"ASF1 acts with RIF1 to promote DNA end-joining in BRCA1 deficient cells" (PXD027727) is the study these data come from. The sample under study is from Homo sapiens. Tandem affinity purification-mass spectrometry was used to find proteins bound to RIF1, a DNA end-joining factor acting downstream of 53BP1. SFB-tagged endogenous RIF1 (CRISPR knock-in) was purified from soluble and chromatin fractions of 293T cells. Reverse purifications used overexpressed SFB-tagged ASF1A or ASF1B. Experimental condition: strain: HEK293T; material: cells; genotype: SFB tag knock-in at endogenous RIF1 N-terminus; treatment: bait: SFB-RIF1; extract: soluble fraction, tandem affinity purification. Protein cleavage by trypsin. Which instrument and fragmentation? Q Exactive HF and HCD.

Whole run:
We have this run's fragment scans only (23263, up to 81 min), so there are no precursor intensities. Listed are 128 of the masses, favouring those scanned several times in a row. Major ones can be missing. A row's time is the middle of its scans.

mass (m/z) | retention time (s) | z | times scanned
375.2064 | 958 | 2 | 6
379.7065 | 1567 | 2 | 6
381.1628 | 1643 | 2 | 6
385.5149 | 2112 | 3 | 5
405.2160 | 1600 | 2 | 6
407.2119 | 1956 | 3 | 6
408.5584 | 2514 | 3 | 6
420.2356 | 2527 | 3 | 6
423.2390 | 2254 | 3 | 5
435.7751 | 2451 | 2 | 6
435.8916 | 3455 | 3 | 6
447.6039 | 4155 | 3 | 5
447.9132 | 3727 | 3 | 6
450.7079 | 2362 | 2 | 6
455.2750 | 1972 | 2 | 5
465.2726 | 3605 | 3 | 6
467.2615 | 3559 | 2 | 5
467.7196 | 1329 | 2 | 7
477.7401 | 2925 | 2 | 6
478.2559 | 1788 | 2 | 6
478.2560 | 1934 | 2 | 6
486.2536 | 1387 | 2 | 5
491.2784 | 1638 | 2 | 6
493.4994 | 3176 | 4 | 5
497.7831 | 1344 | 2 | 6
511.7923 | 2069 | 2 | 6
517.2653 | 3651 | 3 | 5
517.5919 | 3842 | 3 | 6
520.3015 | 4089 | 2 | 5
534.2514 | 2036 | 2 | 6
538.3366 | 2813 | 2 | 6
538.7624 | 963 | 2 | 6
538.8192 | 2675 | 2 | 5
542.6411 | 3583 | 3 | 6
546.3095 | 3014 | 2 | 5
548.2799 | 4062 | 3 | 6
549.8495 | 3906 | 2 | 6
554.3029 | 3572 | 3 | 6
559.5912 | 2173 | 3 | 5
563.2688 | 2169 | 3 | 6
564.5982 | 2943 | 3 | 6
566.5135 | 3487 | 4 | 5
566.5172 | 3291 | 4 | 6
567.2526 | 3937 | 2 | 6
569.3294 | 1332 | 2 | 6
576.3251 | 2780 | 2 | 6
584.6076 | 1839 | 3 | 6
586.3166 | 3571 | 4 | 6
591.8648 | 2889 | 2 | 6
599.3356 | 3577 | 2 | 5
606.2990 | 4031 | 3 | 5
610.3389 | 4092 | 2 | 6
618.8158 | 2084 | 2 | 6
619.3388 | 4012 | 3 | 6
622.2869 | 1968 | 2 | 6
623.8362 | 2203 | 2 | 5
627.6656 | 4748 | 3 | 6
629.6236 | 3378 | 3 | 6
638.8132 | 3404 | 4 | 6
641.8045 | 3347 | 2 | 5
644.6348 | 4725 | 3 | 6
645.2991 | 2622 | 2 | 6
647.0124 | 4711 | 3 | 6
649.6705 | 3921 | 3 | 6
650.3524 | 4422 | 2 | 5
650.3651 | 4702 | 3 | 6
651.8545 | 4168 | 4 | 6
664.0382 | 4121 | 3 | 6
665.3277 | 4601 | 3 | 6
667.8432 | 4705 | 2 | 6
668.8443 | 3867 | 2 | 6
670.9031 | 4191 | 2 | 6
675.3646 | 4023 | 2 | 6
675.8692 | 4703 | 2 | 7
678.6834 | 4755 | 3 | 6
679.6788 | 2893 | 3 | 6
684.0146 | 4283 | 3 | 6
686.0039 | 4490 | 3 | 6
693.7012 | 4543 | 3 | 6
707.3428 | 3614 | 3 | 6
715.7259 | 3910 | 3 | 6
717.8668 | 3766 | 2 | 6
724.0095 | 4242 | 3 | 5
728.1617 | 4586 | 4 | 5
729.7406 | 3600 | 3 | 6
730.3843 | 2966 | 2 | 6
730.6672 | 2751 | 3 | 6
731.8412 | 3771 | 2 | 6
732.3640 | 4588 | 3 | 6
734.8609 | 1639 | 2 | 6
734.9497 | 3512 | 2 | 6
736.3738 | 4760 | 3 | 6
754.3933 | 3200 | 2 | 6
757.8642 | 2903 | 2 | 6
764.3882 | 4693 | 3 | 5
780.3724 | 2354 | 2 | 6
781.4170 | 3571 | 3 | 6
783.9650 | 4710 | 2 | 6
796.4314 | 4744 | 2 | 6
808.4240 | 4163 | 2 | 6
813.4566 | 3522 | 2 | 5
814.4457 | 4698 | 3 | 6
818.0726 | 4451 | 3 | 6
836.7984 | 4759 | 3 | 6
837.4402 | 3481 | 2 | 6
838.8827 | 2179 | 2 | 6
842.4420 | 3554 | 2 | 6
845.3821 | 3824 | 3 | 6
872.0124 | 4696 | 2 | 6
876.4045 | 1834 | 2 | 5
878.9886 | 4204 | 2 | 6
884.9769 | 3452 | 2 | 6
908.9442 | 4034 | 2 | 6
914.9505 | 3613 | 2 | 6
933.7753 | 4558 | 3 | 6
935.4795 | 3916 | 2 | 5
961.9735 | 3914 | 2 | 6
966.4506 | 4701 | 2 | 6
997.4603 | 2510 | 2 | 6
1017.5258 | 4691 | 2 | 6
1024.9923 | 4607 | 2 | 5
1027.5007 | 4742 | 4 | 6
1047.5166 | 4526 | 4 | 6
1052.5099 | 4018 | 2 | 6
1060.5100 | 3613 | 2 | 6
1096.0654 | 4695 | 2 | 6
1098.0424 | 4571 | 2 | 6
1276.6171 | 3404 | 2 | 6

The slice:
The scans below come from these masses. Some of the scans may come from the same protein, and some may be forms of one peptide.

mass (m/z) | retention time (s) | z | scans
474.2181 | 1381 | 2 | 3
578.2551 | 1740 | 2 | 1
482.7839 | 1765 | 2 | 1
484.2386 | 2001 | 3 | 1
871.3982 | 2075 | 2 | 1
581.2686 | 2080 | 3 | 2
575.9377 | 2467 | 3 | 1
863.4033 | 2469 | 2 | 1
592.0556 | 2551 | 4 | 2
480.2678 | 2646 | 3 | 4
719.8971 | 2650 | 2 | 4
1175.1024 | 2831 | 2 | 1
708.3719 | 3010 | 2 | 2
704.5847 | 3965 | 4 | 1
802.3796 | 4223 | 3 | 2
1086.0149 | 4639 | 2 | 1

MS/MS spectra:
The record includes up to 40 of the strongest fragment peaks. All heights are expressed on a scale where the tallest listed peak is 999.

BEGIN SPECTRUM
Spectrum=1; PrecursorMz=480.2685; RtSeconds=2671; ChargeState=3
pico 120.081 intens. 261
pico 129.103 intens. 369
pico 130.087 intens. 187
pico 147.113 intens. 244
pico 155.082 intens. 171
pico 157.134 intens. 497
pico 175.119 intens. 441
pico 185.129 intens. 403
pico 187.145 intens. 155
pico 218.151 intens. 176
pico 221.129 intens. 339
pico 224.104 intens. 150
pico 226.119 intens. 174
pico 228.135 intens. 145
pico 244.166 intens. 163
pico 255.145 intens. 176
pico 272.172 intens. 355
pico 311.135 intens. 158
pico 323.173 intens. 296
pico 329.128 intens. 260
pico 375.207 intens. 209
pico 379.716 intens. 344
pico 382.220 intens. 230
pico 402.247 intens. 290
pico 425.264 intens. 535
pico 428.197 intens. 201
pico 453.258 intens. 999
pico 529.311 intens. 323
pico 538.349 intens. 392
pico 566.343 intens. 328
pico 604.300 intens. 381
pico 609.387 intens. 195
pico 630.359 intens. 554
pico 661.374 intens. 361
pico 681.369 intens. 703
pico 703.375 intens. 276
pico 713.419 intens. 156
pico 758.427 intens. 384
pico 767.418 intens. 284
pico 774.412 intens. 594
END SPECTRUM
Peaks accounted for:
147.11  y1 +K
218.15  y2 +A
661.37  y6
758.43  y7 +P
379.72  y7²⁺
382.22  b4
453.26  b5 +A
566.34  b6 +L
681.37  b7 +D
129.10  y1-H2O
130.09  y1-NH3
425.26  a5
538.35  a6
226.12  internal PGA
329.13  internal PGC[+71.0371]
428.20  internal PGC[+71.0371]V
Potential peptides:
1. RPGAALDPGC[+71.0371]VLAK - 0.90

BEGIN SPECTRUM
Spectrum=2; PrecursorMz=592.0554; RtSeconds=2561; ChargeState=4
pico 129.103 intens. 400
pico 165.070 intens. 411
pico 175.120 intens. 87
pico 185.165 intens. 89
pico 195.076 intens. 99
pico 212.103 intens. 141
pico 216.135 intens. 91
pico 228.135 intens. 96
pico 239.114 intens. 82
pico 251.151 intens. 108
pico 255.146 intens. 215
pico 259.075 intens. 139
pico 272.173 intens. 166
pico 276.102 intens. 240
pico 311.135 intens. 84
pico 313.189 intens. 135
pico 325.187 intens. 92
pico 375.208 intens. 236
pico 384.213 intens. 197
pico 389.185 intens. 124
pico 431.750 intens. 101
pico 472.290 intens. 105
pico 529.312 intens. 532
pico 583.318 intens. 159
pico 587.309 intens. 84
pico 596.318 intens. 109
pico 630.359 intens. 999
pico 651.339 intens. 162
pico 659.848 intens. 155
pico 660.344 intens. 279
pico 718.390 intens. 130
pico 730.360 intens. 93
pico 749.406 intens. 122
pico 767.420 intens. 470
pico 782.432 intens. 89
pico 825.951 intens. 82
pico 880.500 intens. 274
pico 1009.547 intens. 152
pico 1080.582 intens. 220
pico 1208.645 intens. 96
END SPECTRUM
Peaks accounted for:
175.12  y1 +R
272.17  y2 +P
472.29  y4 +SL
529.31  y5 +G
630.36  y6 +T
767.42  y7 +H
384.21  y7²⁺
880.50  y8 +L
1009.55  y9 +E
1080.58  y10 +A
1208.65  y11 +Q
718.39  y13²⁺ +VQ
782.43  y14²⁺ +K
825.95  y15²⁺ +S
583.32  y16³⁺ +P
276.10  b2 +M[Oxidation]Q
389.19  b3 +L
255.15  y2-NH3
228.14  y4-NH3²⁺
749.41  y7-H2O
375.21  y7-H2O²⁺
431.75  y8-H2O²⁺
596.32  y11-NH3²⁺
659.85  y12-H2O²⁺
660.34  y12-NH3²⁺
212.10  b2-CH4SO
259.08  b2-NH3
325.19  b3-CH4SO
216.14  internal SK
239.11  internal HT
251.15  internal LH
313.19  internal PSK
Potential peptides:
1. M[Oxidation]QLDNPSKVQQAELHTGSLPR - 0.99

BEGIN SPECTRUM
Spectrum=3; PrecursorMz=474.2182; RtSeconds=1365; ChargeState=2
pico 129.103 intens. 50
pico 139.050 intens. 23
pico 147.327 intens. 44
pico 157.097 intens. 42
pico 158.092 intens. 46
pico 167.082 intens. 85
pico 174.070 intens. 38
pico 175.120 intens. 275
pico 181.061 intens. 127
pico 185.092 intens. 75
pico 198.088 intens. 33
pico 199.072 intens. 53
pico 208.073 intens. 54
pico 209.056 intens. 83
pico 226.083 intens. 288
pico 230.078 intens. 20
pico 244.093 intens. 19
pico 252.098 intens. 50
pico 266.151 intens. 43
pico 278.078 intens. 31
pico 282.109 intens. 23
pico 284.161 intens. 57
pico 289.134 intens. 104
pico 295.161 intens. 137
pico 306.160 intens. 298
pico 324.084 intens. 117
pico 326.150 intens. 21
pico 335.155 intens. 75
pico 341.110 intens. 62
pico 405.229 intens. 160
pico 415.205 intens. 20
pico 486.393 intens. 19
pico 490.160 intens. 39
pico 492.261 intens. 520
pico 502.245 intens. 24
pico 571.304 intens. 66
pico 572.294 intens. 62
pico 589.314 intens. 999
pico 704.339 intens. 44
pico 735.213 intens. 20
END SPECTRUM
Peaks accounted for:
175.12  y1 +R
306.16  y2 +M
405.23  y3 +V
492.26  y4 +S
589.31  y5 +P
295.16  y5²⁺
704.34  y6 +D
244.09  b2 +EN
158.09  y1-NH3
289.13  y2-NH3
571.30  y5-H2O
226.08  b2-H2O
341.11  b3-H2O
157.10  internal PS-CO
167.08  internal PS-H2O
185.09  internal PS
230.08  internal ND
266.15  internal PSV-H2O
284.16  internal PSV
415.21  internal PSVM
Potential peptides:
1. ENDPSVMR - 0.99

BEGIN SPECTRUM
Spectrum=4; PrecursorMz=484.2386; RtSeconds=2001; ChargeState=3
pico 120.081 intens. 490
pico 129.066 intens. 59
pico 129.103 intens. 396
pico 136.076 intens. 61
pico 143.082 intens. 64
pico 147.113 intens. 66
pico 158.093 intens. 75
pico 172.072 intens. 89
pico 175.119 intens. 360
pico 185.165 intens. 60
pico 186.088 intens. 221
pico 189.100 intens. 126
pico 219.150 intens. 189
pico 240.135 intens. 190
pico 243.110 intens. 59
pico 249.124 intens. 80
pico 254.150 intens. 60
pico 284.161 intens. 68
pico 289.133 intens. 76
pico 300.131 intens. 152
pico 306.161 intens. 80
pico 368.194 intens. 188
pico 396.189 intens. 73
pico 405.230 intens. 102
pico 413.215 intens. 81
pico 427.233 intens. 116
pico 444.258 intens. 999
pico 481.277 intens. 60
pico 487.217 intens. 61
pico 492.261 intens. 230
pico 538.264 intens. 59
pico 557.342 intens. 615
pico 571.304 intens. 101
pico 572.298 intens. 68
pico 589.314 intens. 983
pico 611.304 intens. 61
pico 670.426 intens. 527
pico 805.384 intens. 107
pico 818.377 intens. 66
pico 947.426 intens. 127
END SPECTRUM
Against scan 3, this peptide measures about 503.27 Da heavier. Shared peaks include scan 3's y1, y2, y3, y4 and y5.
Peaks accounted for:
175.12  y1 +R
306.16  y2 +M
405.23  y3 +V
492.26  y4 +S
589.31  y5 +P
818.38  y7 +ND
947.43  y8 +E
538.26  y9²⁺ +K
158.09  y1-NH3
289.13  y2-NH3
571.30  y5-H2O
219.15  a2
284.16  internal PSV
487.22  internal KEND
120.08  imm F
Potential peptides:
1. VFEKENDPSVMR - 0.99

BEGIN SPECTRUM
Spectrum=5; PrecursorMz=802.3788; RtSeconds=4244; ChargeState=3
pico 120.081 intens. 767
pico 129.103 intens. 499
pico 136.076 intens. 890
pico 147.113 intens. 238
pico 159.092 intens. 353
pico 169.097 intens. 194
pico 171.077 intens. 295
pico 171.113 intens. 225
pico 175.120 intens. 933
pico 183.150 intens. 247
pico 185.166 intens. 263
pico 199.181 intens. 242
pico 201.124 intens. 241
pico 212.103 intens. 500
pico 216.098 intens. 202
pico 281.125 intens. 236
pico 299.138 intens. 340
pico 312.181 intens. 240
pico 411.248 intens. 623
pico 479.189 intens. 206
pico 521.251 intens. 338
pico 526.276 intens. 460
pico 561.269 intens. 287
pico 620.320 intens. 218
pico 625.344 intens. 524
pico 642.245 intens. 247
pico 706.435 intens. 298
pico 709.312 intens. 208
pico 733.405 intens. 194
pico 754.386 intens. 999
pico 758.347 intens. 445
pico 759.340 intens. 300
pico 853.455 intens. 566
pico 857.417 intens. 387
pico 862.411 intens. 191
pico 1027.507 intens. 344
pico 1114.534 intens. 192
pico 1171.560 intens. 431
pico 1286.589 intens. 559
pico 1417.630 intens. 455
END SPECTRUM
Peaks accounted for:
175.12  y1 +R
312.18  y2 +H
411.25  y3 +V
526.28  y4 +D
625.34  y5 +V
754.39  y6 +E
853.46  y7 +V
1027.51  y8 +C[+71.0371]
1114.53  y9 +S
1171.56  y10 +G
1286.59  y11 +N[+0.9840]
1417.63  y12 +M
709.31  y12²⁺
216.10  b2 +QS
758.35  b7-H2O
759.34  b7-NH3
857.42  b8-H2O
212.10  internal PN
281.13  internal SPN-H2O
299.14  internal SPN
561.27  internal PNSYV
136.08  imm Y
Potential peptides:
1. QSPNSYVVIMN[+0.9840]GSC[+71.0371]VEVDVHR - 0.90

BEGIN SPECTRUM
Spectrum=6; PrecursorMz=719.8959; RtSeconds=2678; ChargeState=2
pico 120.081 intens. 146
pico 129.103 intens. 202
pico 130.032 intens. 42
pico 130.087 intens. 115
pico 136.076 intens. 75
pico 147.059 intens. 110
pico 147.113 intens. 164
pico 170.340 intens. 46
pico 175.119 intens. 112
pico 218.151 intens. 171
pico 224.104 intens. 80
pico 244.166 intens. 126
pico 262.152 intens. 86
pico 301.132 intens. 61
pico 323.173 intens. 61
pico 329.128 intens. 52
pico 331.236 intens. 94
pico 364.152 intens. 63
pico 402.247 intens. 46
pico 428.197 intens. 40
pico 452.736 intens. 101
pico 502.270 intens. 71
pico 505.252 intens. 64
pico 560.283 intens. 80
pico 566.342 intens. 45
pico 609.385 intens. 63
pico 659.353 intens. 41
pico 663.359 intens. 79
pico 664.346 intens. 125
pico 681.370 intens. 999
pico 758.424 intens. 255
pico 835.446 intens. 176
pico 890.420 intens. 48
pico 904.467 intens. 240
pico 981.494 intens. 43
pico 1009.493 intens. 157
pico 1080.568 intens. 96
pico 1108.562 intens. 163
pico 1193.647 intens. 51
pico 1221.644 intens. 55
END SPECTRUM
Same neutral mass as scan 1, at another charge and at about the same time. Recurring here: scan 1's b6, b7, y1, y2 and y7.
Peaks accounted for:
147.11  y1 +K
218.15  y2 +A
331.24  y3 +L
758.42  y7
566.34  b6
681.37  b7 +D
835.45  b9 +PG
1009.49  b10 +C[+71.0371]
505.25  b10²⁺
1108.56  b11 +V
1221.64  b12 +L
129.10  y1-H2O
130.09  y1-NH3
663.36  b7-H2O
664.35  b7-NH3
981.49  a10
1080.57  a11
1193.65  a12
329.13  internal PGC[+71.0371]
428.20  internal PGC[+71.0371]V
Potential peptides:
1. RPGAALDPGC[+71.0371]VLAK - 0.90

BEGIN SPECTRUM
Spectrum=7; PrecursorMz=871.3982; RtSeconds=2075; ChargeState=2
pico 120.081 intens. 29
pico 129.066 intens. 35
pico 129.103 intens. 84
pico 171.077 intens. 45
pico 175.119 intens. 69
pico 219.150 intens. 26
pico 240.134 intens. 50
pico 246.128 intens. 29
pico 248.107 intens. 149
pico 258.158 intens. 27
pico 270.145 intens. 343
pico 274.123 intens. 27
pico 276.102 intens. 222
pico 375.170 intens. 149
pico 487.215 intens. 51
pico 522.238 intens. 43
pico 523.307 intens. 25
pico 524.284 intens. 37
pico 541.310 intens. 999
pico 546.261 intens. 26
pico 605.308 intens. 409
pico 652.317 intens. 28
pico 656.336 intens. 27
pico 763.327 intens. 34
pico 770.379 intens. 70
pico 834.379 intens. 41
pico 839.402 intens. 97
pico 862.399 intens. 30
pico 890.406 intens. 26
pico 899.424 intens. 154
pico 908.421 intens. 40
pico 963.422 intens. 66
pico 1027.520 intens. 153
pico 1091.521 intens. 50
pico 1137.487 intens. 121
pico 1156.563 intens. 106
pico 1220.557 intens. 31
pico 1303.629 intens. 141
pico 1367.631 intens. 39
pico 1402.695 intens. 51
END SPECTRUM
Peaks accounted for:
175.12  y1 +R
605.31  y5
834.38  y7 +ND
963.42  y8 +E
1091.52  y9 +K
546.26  y9²⁺
1220.56  y10 +E
1367.63  y11 +F
276.10  b2 +TC[+71.0371]
375.17  b3 +V
522.24  b4 +F
908.42  b7 +EKE
1137.49  b9 +ND
258.16  y2-CH4SO
541.31  y5-CH4SO
656.34  y6-CH4SO
770.38  y7-CH4SO
899.42  y8-CH4SO
1027.52  y9-CH4SO
1156.56  y10-CH4SO
1303.63  y11-CH4SO
1402.70  y12-CH4SO
890.41  b7-H2O
248.11  a2
839.40  p-CH4SO²⁺
862.40  p-H2O²⁺
487.22  internal KEND
120.08  imm F
Potential peptides:
1. TC[+71.0371]VFEKENDPSVM[+15.9949]R - 0.90

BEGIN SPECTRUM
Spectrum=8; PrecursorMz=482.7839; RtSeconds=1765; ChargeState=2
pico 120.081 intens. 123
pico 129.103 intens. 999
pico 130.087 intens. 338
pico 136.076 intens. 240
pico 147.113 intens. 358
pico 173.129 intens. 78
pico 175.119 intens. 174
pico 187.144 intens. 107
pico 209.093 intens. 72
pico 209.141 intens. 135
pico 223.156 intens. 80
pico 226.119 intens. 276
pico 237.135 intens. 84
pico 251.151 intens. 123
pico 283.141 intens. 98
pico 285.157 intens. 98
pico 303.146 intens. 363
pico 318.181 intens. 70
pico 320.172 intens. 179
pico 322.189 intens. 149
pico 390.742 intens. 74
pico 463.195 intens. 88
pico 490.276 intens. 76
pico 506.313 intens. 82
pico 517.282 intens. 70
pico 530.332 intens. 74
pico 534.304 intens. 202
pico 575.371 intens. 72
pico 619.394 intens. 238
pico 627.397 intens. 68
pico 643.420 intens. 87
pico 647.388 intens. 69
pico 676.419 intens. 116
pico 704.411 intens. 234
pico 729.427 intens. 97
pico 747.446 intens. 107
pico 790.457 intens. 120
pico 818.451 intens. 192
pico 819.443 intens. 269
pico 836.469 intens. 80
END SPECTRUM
Peaks accounted for:
147.11  y1 +K
318.18  y3 +GN
320.17  b2 +YR
534.30  b4 +IT
647.39  b5 +I
704.41  b6 +G
818.45  b7 +N
129.10  y1-H2O
130.09  y1-NH3
303.15  b2-NH3
517.28  b4-NH3
506.31  a4
619.39  a5
676.42  a6
790.46  a7
285.16  internal IGN
136.08  imm Y
Potential peptides:
1. YRITIGNK - 0.99

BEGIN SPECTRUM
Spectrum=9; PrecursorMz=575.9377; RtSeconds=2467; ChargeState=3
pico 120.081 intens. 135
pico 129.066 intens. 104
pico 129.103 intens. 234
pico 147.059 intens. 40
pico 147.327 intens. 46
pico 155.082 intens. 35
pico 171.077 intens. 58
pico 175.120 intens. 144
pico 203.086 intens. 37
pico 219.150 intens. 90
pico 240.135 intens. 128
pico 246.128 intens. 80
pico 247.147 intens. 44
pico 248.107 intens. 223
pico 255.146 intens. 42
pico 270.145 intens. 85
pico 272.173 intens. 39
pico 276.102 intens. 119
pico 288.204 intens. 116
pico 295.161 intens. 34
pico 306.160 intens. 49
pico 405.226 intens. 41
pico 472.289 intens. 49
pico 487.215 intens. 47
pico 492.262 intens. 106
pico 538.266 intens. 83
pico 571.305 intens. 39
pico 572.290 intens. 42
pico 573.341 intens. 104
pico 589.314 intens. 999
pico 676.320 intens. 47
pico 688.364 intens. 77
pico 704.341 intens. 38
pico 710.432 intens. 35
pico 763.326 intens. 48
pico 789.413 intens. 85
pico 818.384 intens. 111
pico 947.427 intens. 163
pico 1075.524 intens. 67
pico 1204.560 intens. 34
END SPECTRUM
Against scan 7, this peptide measures about 15.99 Da lighter. The peaks in common include scan 7's b2 and y1. Shifted by that mass, divided by the ion's charge: scan 7's y5 to 589.31, y7 to 818.38, y8 to 947.43, y9 to 1075.52, y9²⁺ to 538.27.
Peaks accounted for:
175.12  y1 +R
306.16  y2 +M
405.23  y3 +V
492.26  y4 +S
589.31  y5 +P
295.16  y5²⁺
704.34  y6 +D
818.38  y7 +N
947.43  y8 +E
1075.52  y9 +K
538.27  y9²⁺
1204.56  y10 +E
676.32  y11²⁺ +F
276.10  b2 +TC[+71.0371]
571.31  y5-H2O
572.29  y5-NH3
248.11  a2
487.22  internal KEND
120.08  imm F
Potential peptides:
1. TC[+71.0371]VFEKENDPSVMR - 0.90
Likely also present: KGEKDIPGLTDTTVPR [z=3] - y2 272.17, y4 472.29, y5 573.34, y6 688.36, y7 789.41

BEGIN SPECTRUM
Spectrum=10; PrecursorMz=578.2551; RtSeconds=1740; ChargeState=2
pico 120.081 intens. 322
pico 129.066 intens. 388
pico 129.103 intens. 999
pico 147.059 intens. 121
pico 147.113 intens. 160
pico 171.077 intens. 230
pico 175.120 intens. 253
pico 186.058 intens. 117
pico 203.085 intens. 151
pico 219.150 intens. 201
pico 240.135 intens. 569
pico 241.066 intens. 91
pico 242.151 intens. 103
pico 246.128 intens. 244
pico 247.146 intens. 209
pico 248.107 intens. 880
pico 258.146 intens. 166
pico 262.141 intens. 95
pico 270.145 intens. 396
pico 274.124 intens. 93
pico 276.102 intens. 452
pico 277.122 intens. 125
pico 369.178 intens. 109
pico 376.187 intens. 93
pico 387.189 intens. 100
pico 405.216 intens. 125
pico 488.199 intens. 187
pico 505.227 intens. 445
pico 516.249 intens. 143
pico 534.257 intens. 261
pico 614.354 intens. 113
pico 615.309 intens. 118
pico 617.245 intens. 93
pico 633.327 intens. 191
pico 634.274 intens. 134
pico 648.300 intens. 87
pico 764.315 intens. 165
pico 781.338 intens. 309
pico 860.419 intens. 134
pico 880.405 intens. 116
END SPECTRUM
Compared with scan 9, the neutral mass is about 570.30 Da lighter. The peaks in common include scan 9's b2. Shifted by that mass: scan 9's y9 to 505.23 (y4 here), y10 to 634.27 (y5 here).
Peaks accounted for:
505.23  y4
634.27  y5 +E
781.34  y6 +F
880.41  y7 +V
276.10  b2 +TC[+71.0371]
488.20  y4-NH3
617.25  y5-NH3
764.32  y6-NH3
248.11  a2
369.18  internal EKE-H2O
376.19  internal VFE
387.19  internal EKE
405.22  internal FEK
534.26  internal FEKE
120.08  imm F
Potential peptides:
1. TC[+71.0371]VFEKEND - 0.75

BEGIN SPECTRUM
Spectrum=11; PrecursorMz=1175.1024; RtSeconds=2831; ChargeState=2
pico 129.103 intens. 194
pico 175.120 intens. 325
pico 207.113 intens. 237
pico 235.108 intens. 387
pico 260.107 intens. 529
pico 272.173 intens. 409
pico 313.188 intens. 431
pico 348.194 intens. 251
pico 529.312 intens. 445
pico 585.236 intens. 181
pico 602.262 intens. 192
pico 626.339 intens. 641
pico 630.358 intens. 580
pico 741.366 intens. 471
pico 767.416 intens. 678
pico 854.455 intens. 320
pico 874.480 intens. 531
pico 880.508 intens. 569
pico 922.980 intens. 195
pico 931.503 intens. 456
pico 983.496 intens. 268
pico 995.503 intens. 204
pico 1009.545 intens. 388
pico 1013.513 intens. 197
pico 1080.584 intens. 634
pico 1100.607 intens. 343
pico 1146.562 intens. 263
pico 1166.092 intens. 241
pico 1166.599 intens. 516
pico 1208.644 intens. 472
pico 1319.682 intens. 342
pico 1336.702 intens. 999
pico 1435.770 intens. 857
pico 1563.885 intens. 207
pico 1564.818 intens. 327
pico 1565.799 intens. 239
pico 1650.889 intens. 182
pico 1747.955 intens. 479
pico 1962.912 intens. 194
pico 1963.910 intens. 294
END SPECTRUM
Relative to scan 2, this peptide measures about 16.00 Da lighter. Recurring here: scan 2's y2, y5, y6, y7, y8, y9, y10 and y11. Moved by the same mass: scan 2's b2 to 260.11.
Peaks accounted for:
175.12  y1 +R
272.17  y2 +P
529.31  y5 +GSL
630.36  y6 +T
767.42  y7 +H
880.51  y8 +L
1009.55  y9 +E
1080.58  y10 +A
1208.64  y11 +Q
1336.70  y12 +Q
1435.77  y13 +V
1650.89  y15 +SK
1747.96  y16 +P
874.48  y16²⁺
931.50  y17²⁺ +N
260.11  b2 +MQ
602.26  b5 +LDN
1013.51  b9
1319.68  y12-NH3
922.98  y17-NH3²⁺
585.24  b5-NH3
995.50  b9-H2O
1166.09  p-H2O²⁺
1166.60  p-NH3²⁺
313.19  internal PSK
Potential peptides:
1. MQLDNPSKVQQAELHTGSLPR - 0.99

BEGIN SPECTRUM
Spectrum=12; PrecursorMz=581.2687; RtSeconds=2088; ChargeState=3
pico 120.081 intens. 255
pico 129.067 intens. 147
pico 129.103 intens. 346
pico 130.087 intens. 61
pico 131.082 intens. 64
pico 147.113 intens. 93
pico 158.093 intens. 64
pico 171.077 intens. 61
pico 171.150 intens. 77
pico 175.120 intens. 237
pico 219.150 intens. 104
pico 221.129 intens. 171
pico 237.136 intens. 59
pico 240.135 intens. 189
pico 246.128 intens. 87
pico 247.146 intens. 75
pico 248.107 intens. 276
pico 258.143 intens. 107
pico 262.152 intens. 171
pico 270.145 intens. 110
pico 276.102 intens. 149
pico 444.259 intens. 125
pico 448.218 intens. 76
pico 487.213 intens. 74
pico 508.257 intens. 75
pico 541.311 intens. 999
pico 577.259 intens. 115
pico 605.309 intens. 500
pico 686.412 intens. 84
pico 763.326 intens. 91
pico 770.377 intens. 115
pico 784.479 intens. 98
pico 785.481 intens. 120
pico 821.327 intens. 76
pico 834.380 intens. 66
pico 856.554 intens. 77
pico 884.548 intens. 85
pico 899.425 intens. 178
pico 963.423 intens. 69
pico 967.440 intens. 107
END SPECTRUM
The same neutral mass as scan 7, in a different charge state and at about the same time. Shared peaks include that scan's b2, y1, y5, y7 and y8.
Peaks accounted for:
175.12  y1 +R
508.26  y4 +SVM[+15.9949]
605.31  y5 +P
834.38  y7 +ND
963.42  y8 +E
276.10  b2 +TC[+71.0371]
158.09  y1-NH3
444.26  y4-CH4SO
541.31  y5-CH4SO
770.38  y7-CH4SO
899.43  y8-CH4SO
248.11  a2
487.21  internal KEND
120.08  imm F
Potential peptides:
1. TC[+71.0371]VFEKENDPSVM[+15.9949]R - 0.90

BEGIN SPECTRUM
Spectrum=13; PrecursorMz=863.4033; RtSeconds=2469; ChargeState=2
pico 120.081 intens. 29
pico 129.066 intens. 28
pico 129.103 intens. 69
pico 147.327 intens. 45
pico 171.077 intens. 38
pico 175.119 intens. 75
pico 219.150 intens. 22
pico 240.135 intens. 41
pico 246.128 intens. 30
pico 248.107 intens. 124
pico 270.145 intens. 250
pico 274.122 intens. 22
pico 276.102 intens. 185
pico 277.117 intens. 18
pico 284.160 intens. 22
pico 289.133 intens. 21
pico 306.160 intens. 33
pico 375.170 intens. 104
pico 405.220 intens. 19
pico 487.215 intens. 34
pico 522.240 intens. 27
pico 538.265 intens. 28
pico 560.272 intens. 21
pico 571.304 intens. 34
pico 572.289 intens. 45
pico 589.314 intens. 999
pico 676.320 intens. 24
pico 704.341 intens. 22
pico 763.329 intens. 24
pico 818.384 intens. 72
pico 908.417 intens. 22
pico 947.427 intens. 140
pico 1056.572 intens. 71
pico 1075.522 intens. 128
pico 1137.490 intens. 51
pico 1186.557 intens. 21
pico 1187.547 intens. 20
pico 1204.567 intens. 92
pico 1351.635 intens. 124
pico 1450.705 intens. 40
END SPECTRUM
The same neutral mass as scan 9, at another charge and at about the same time. The peaks in common include scan 9's y5, y6, y7, y8, y9, y9²⁺, y10 and y11²⁺.
Peaks accounted for:
175.12  y1 +R
306.16  y2 +M
589.31  y5 +PSV
704.34  y6 +D
818.38  y7 +N
947.43  y8 +E
1075.52  y9 +K
538.27  y9²⁺
1204.57  y10 +E
1351.64  y11 +F
676.32  y11²⁺
1450.71  y12 +V
276.10  b2 +TC[+71.0371]
375.17  b3 +V
522.24  b4 +F
908.42  b7 +EKE
1137.49  b9 +ND
289.13  y2-NH3
571.30  y5-H2O
572.29  y5-NH3
1186.56  y10-H2O
1187.55  y10-NH3
248.11  a2
246.13  internal C[+71.0371]V-CO
274.12  internal C[+71.0371]V
277.12  internal FE
284.16  internal PSV
487.22  internal KEND
120.08  imm F
Potential peptides:
1. TC[+71.0371]VFEKENDPSVMR - 0.90

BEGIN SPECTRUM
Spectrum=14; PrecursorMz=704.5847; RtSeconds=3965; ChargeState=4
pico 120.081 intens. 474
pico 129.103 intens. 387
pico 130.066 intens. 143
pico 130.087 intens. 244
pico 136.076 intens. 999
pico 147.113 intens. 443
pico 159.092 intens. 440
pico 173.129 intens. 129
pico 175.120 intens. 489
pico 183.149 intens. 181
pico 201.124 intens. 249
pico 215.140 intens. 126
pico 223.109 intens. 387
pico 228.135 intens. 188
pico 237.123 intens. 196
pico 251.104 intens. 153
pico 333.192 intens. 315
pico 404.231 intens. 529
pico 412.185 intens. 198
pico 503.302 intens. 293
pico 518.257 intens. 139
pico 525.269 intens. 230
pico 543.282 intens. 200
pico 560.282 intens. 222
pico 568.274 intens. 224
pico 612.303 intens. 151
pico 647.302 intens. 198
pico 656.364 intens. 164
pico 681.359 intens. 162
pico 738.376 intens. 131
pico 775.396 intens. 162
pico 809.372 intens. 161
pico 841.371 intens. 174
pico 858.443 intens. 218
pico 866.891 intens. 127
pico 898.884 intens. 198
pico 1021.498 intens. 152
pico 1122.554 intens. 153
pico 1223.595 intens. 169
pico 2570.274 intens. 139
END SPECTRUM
Peaks accounted for:
175.12  y1 +R
518.26  y4 +EVD
647.30  y5 +E
775.40  y6 +K
841.37  y14²⁺
898.88  y15²⁺ +D
201.12  b2 +LS
543.28  b6
656.36  b7 +L
1021.50  y8-CH4SO
1223.60  y10-CH4SO
809.37  y14-CH4SO²⁺
866.89  y15-CH4SO²⁺
412.19  b5-H2O
525.27  b6-H2O
173.13  a2
228.14  internal GGL
136.08  imm Y
Potential peptides:
1. LSDGGLLLSYDGSSYTTYM[Oxidation]KEEVDR - 0.90

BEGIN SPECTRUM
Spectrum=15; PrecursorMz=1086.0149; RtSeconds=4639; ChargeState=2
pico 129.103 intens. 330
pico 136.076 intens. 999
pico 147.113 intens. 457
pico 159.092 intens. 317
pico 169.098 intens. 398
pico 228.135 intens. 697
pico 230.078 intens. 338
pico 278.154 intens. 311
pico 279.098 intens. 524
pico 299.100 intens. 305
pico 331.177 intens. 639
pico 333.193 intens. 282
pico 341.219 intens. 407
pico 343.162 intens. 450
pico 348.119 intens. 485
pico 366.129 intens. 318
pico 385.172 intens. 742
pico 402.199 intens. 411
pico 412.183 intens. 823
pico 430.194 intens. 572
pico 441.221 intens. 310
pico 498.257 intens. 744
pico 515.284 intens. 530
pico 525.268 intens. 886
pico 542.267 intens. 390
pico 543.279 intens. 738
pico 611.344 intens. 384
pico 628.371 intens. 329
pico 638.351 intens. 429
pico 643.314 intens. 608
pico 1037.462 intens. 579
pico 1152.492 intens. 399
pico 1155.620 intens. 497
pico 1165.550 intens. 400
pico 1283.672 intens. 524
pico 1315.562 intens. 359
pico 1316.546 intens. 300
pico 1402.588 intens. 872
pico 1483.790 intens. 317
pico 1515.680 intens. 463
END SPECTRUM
Peaks accounted for:
147.11  y1 +K
278.15  y2 +M
441.22  y3 +Y
542.27  y4 +T
643.31  y5 +T
1037.46  y9
1152.49  y10 +D
1315.56  y11 +Y
1402.59  y12 +S
1515.68  y13 +L
430.19  b5
543.28  b6 +L
129.10  y1-H2O
412.18  b5-H2O
525.27  b6-H2O
638.35  b7-H2O
402.20  a5
515.28  a6
228.14  internal GGL
230.08  internal DGG
279.10  internal YD
341.22  internal GGLL
343.16  internal DGGL
348.12  internal SYD-H2O
366.13  internal SYD
136.08  imm Y
Potential peptides:
1. LSDGGLLLSYDGSSYTTYMK - 0.99

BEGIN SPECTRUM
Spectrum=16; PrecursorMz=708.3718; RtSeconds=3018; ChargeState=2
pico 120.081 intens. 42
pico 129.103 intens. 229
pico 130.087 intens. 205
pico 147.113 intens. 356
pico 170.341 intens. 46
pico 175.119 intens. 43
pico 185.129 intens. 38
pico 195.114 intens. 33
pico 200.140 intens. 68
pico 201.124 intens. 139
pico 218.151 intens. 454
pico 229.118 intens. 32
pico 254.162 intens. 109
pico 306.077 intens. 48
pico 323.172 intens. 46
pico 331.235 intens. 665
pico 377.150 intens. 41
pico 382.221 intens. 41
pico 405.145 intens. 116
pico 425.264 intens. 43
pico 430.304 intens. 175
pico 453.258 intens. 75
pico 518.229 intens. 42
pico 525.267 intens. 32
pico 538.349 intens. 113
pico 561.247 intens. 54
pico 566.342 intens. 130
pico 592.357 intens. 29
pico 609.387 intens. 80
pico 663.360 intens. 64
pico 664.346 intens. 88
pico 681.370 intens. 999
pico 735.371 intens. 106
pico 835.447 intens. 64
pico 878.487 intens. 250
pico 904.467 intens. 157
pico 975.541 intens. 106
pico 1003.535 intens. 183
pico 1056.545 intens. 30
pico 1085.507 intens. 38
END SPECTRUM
Peaks accounted for:
147.11  y1 +K
218.15  y2 +A
331.24  y3 +L
430.30  y4 +V
735.37  y7 +PGC[+47.9847]
254.16  b2 +RP
382.22  b4 +GA
453.26  b5 +A
566.34  b6 +L
681.37  b7 +D
835.45  b9 +PG
1085.51  b11 +C[+47.9847]V
129.10  y1-H2O
130.09  y1-NH3
200.14  y2-H2O
201.12  y2-NH3
663.36  b7-H2O
664.35  b7-NH3
425.26  a5
538.35  a6
185.13  internal AL
229.12  internal LD
306.08  internal PGC[+47.9847]
405.15  internal PGC[+47.9847]V
518.23  internal PGC[+47.9847]VL
525.27  internal PGAALD
Potential peptides:
1. RPGAALDPGC[+47.9847]VLAK - 0.40

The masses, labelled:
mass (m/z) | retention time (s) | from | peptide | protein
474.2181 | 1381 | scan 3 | ENDPSVMR | ACACA
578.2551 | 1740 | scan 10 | TC[+71.0371]VFEKEND (uncertain) | ACACA (or a close relative), if the peptide is right
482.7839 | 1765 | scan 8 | YRITIGNK | ACACA (or a close relative)
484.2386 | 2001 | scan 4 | VFEKENDPSVMR | ACACA
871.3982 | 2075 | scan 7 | TC[+71.0371]VFEKENDPSVM[+15.9949]R | ACACA
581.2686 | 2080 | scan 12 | TC[+71.0371]VFEKENDPSVM[+15.9949]R | ACACA
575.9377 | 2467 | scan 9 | TC[+71.0371]VFEKENDPSVMR | ACACA
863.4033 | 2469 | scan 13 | TC[+71.0371]VFEKENDPSVMR | ACACA
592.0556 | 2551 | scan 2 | M[Oxidation]QLDNPSKVQQAELHTGSLPR | ACACA
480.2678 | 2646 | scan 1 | RPGAALDPGC[+71.0371]VLAK | ACACA
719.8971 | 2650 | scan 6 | RPGAALDPGC[+71.0371]VLAK | ACACA
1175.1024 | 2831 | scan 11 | MQLDNPSKVQQAELHTGSLPR | ACACA
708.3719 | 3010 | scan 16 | RPGAALDPGC[+47.9847]VLAK (only a guess) | ACACA, if the peptide is right
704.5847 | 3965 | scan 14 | LSDGGLLLSYDGSSYTTYM[Oxidation]KEEVDR | ACACA
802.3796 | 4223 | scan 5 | QSPNSYVVIMN[+0.9840]GSC[+71.0371]VEVDVHR | ACACA
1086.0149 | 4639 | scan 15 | LSDGGLLLSYDGSSYTTYMK | ACACA

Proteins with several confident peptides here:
- Scans 1, 2, 3, 4, 5, 6, 7, 8, 9, 11, 12, 13, 14 and 15: 9 peptides of Acetyl-CoA carboxylase 1 (ACACA, Q13085). These scans cover residues 688-755 and 804-838 of its 2346 residues. 1 of the peptides could also come from a close relative. Scans 10 and 16 may belong here too.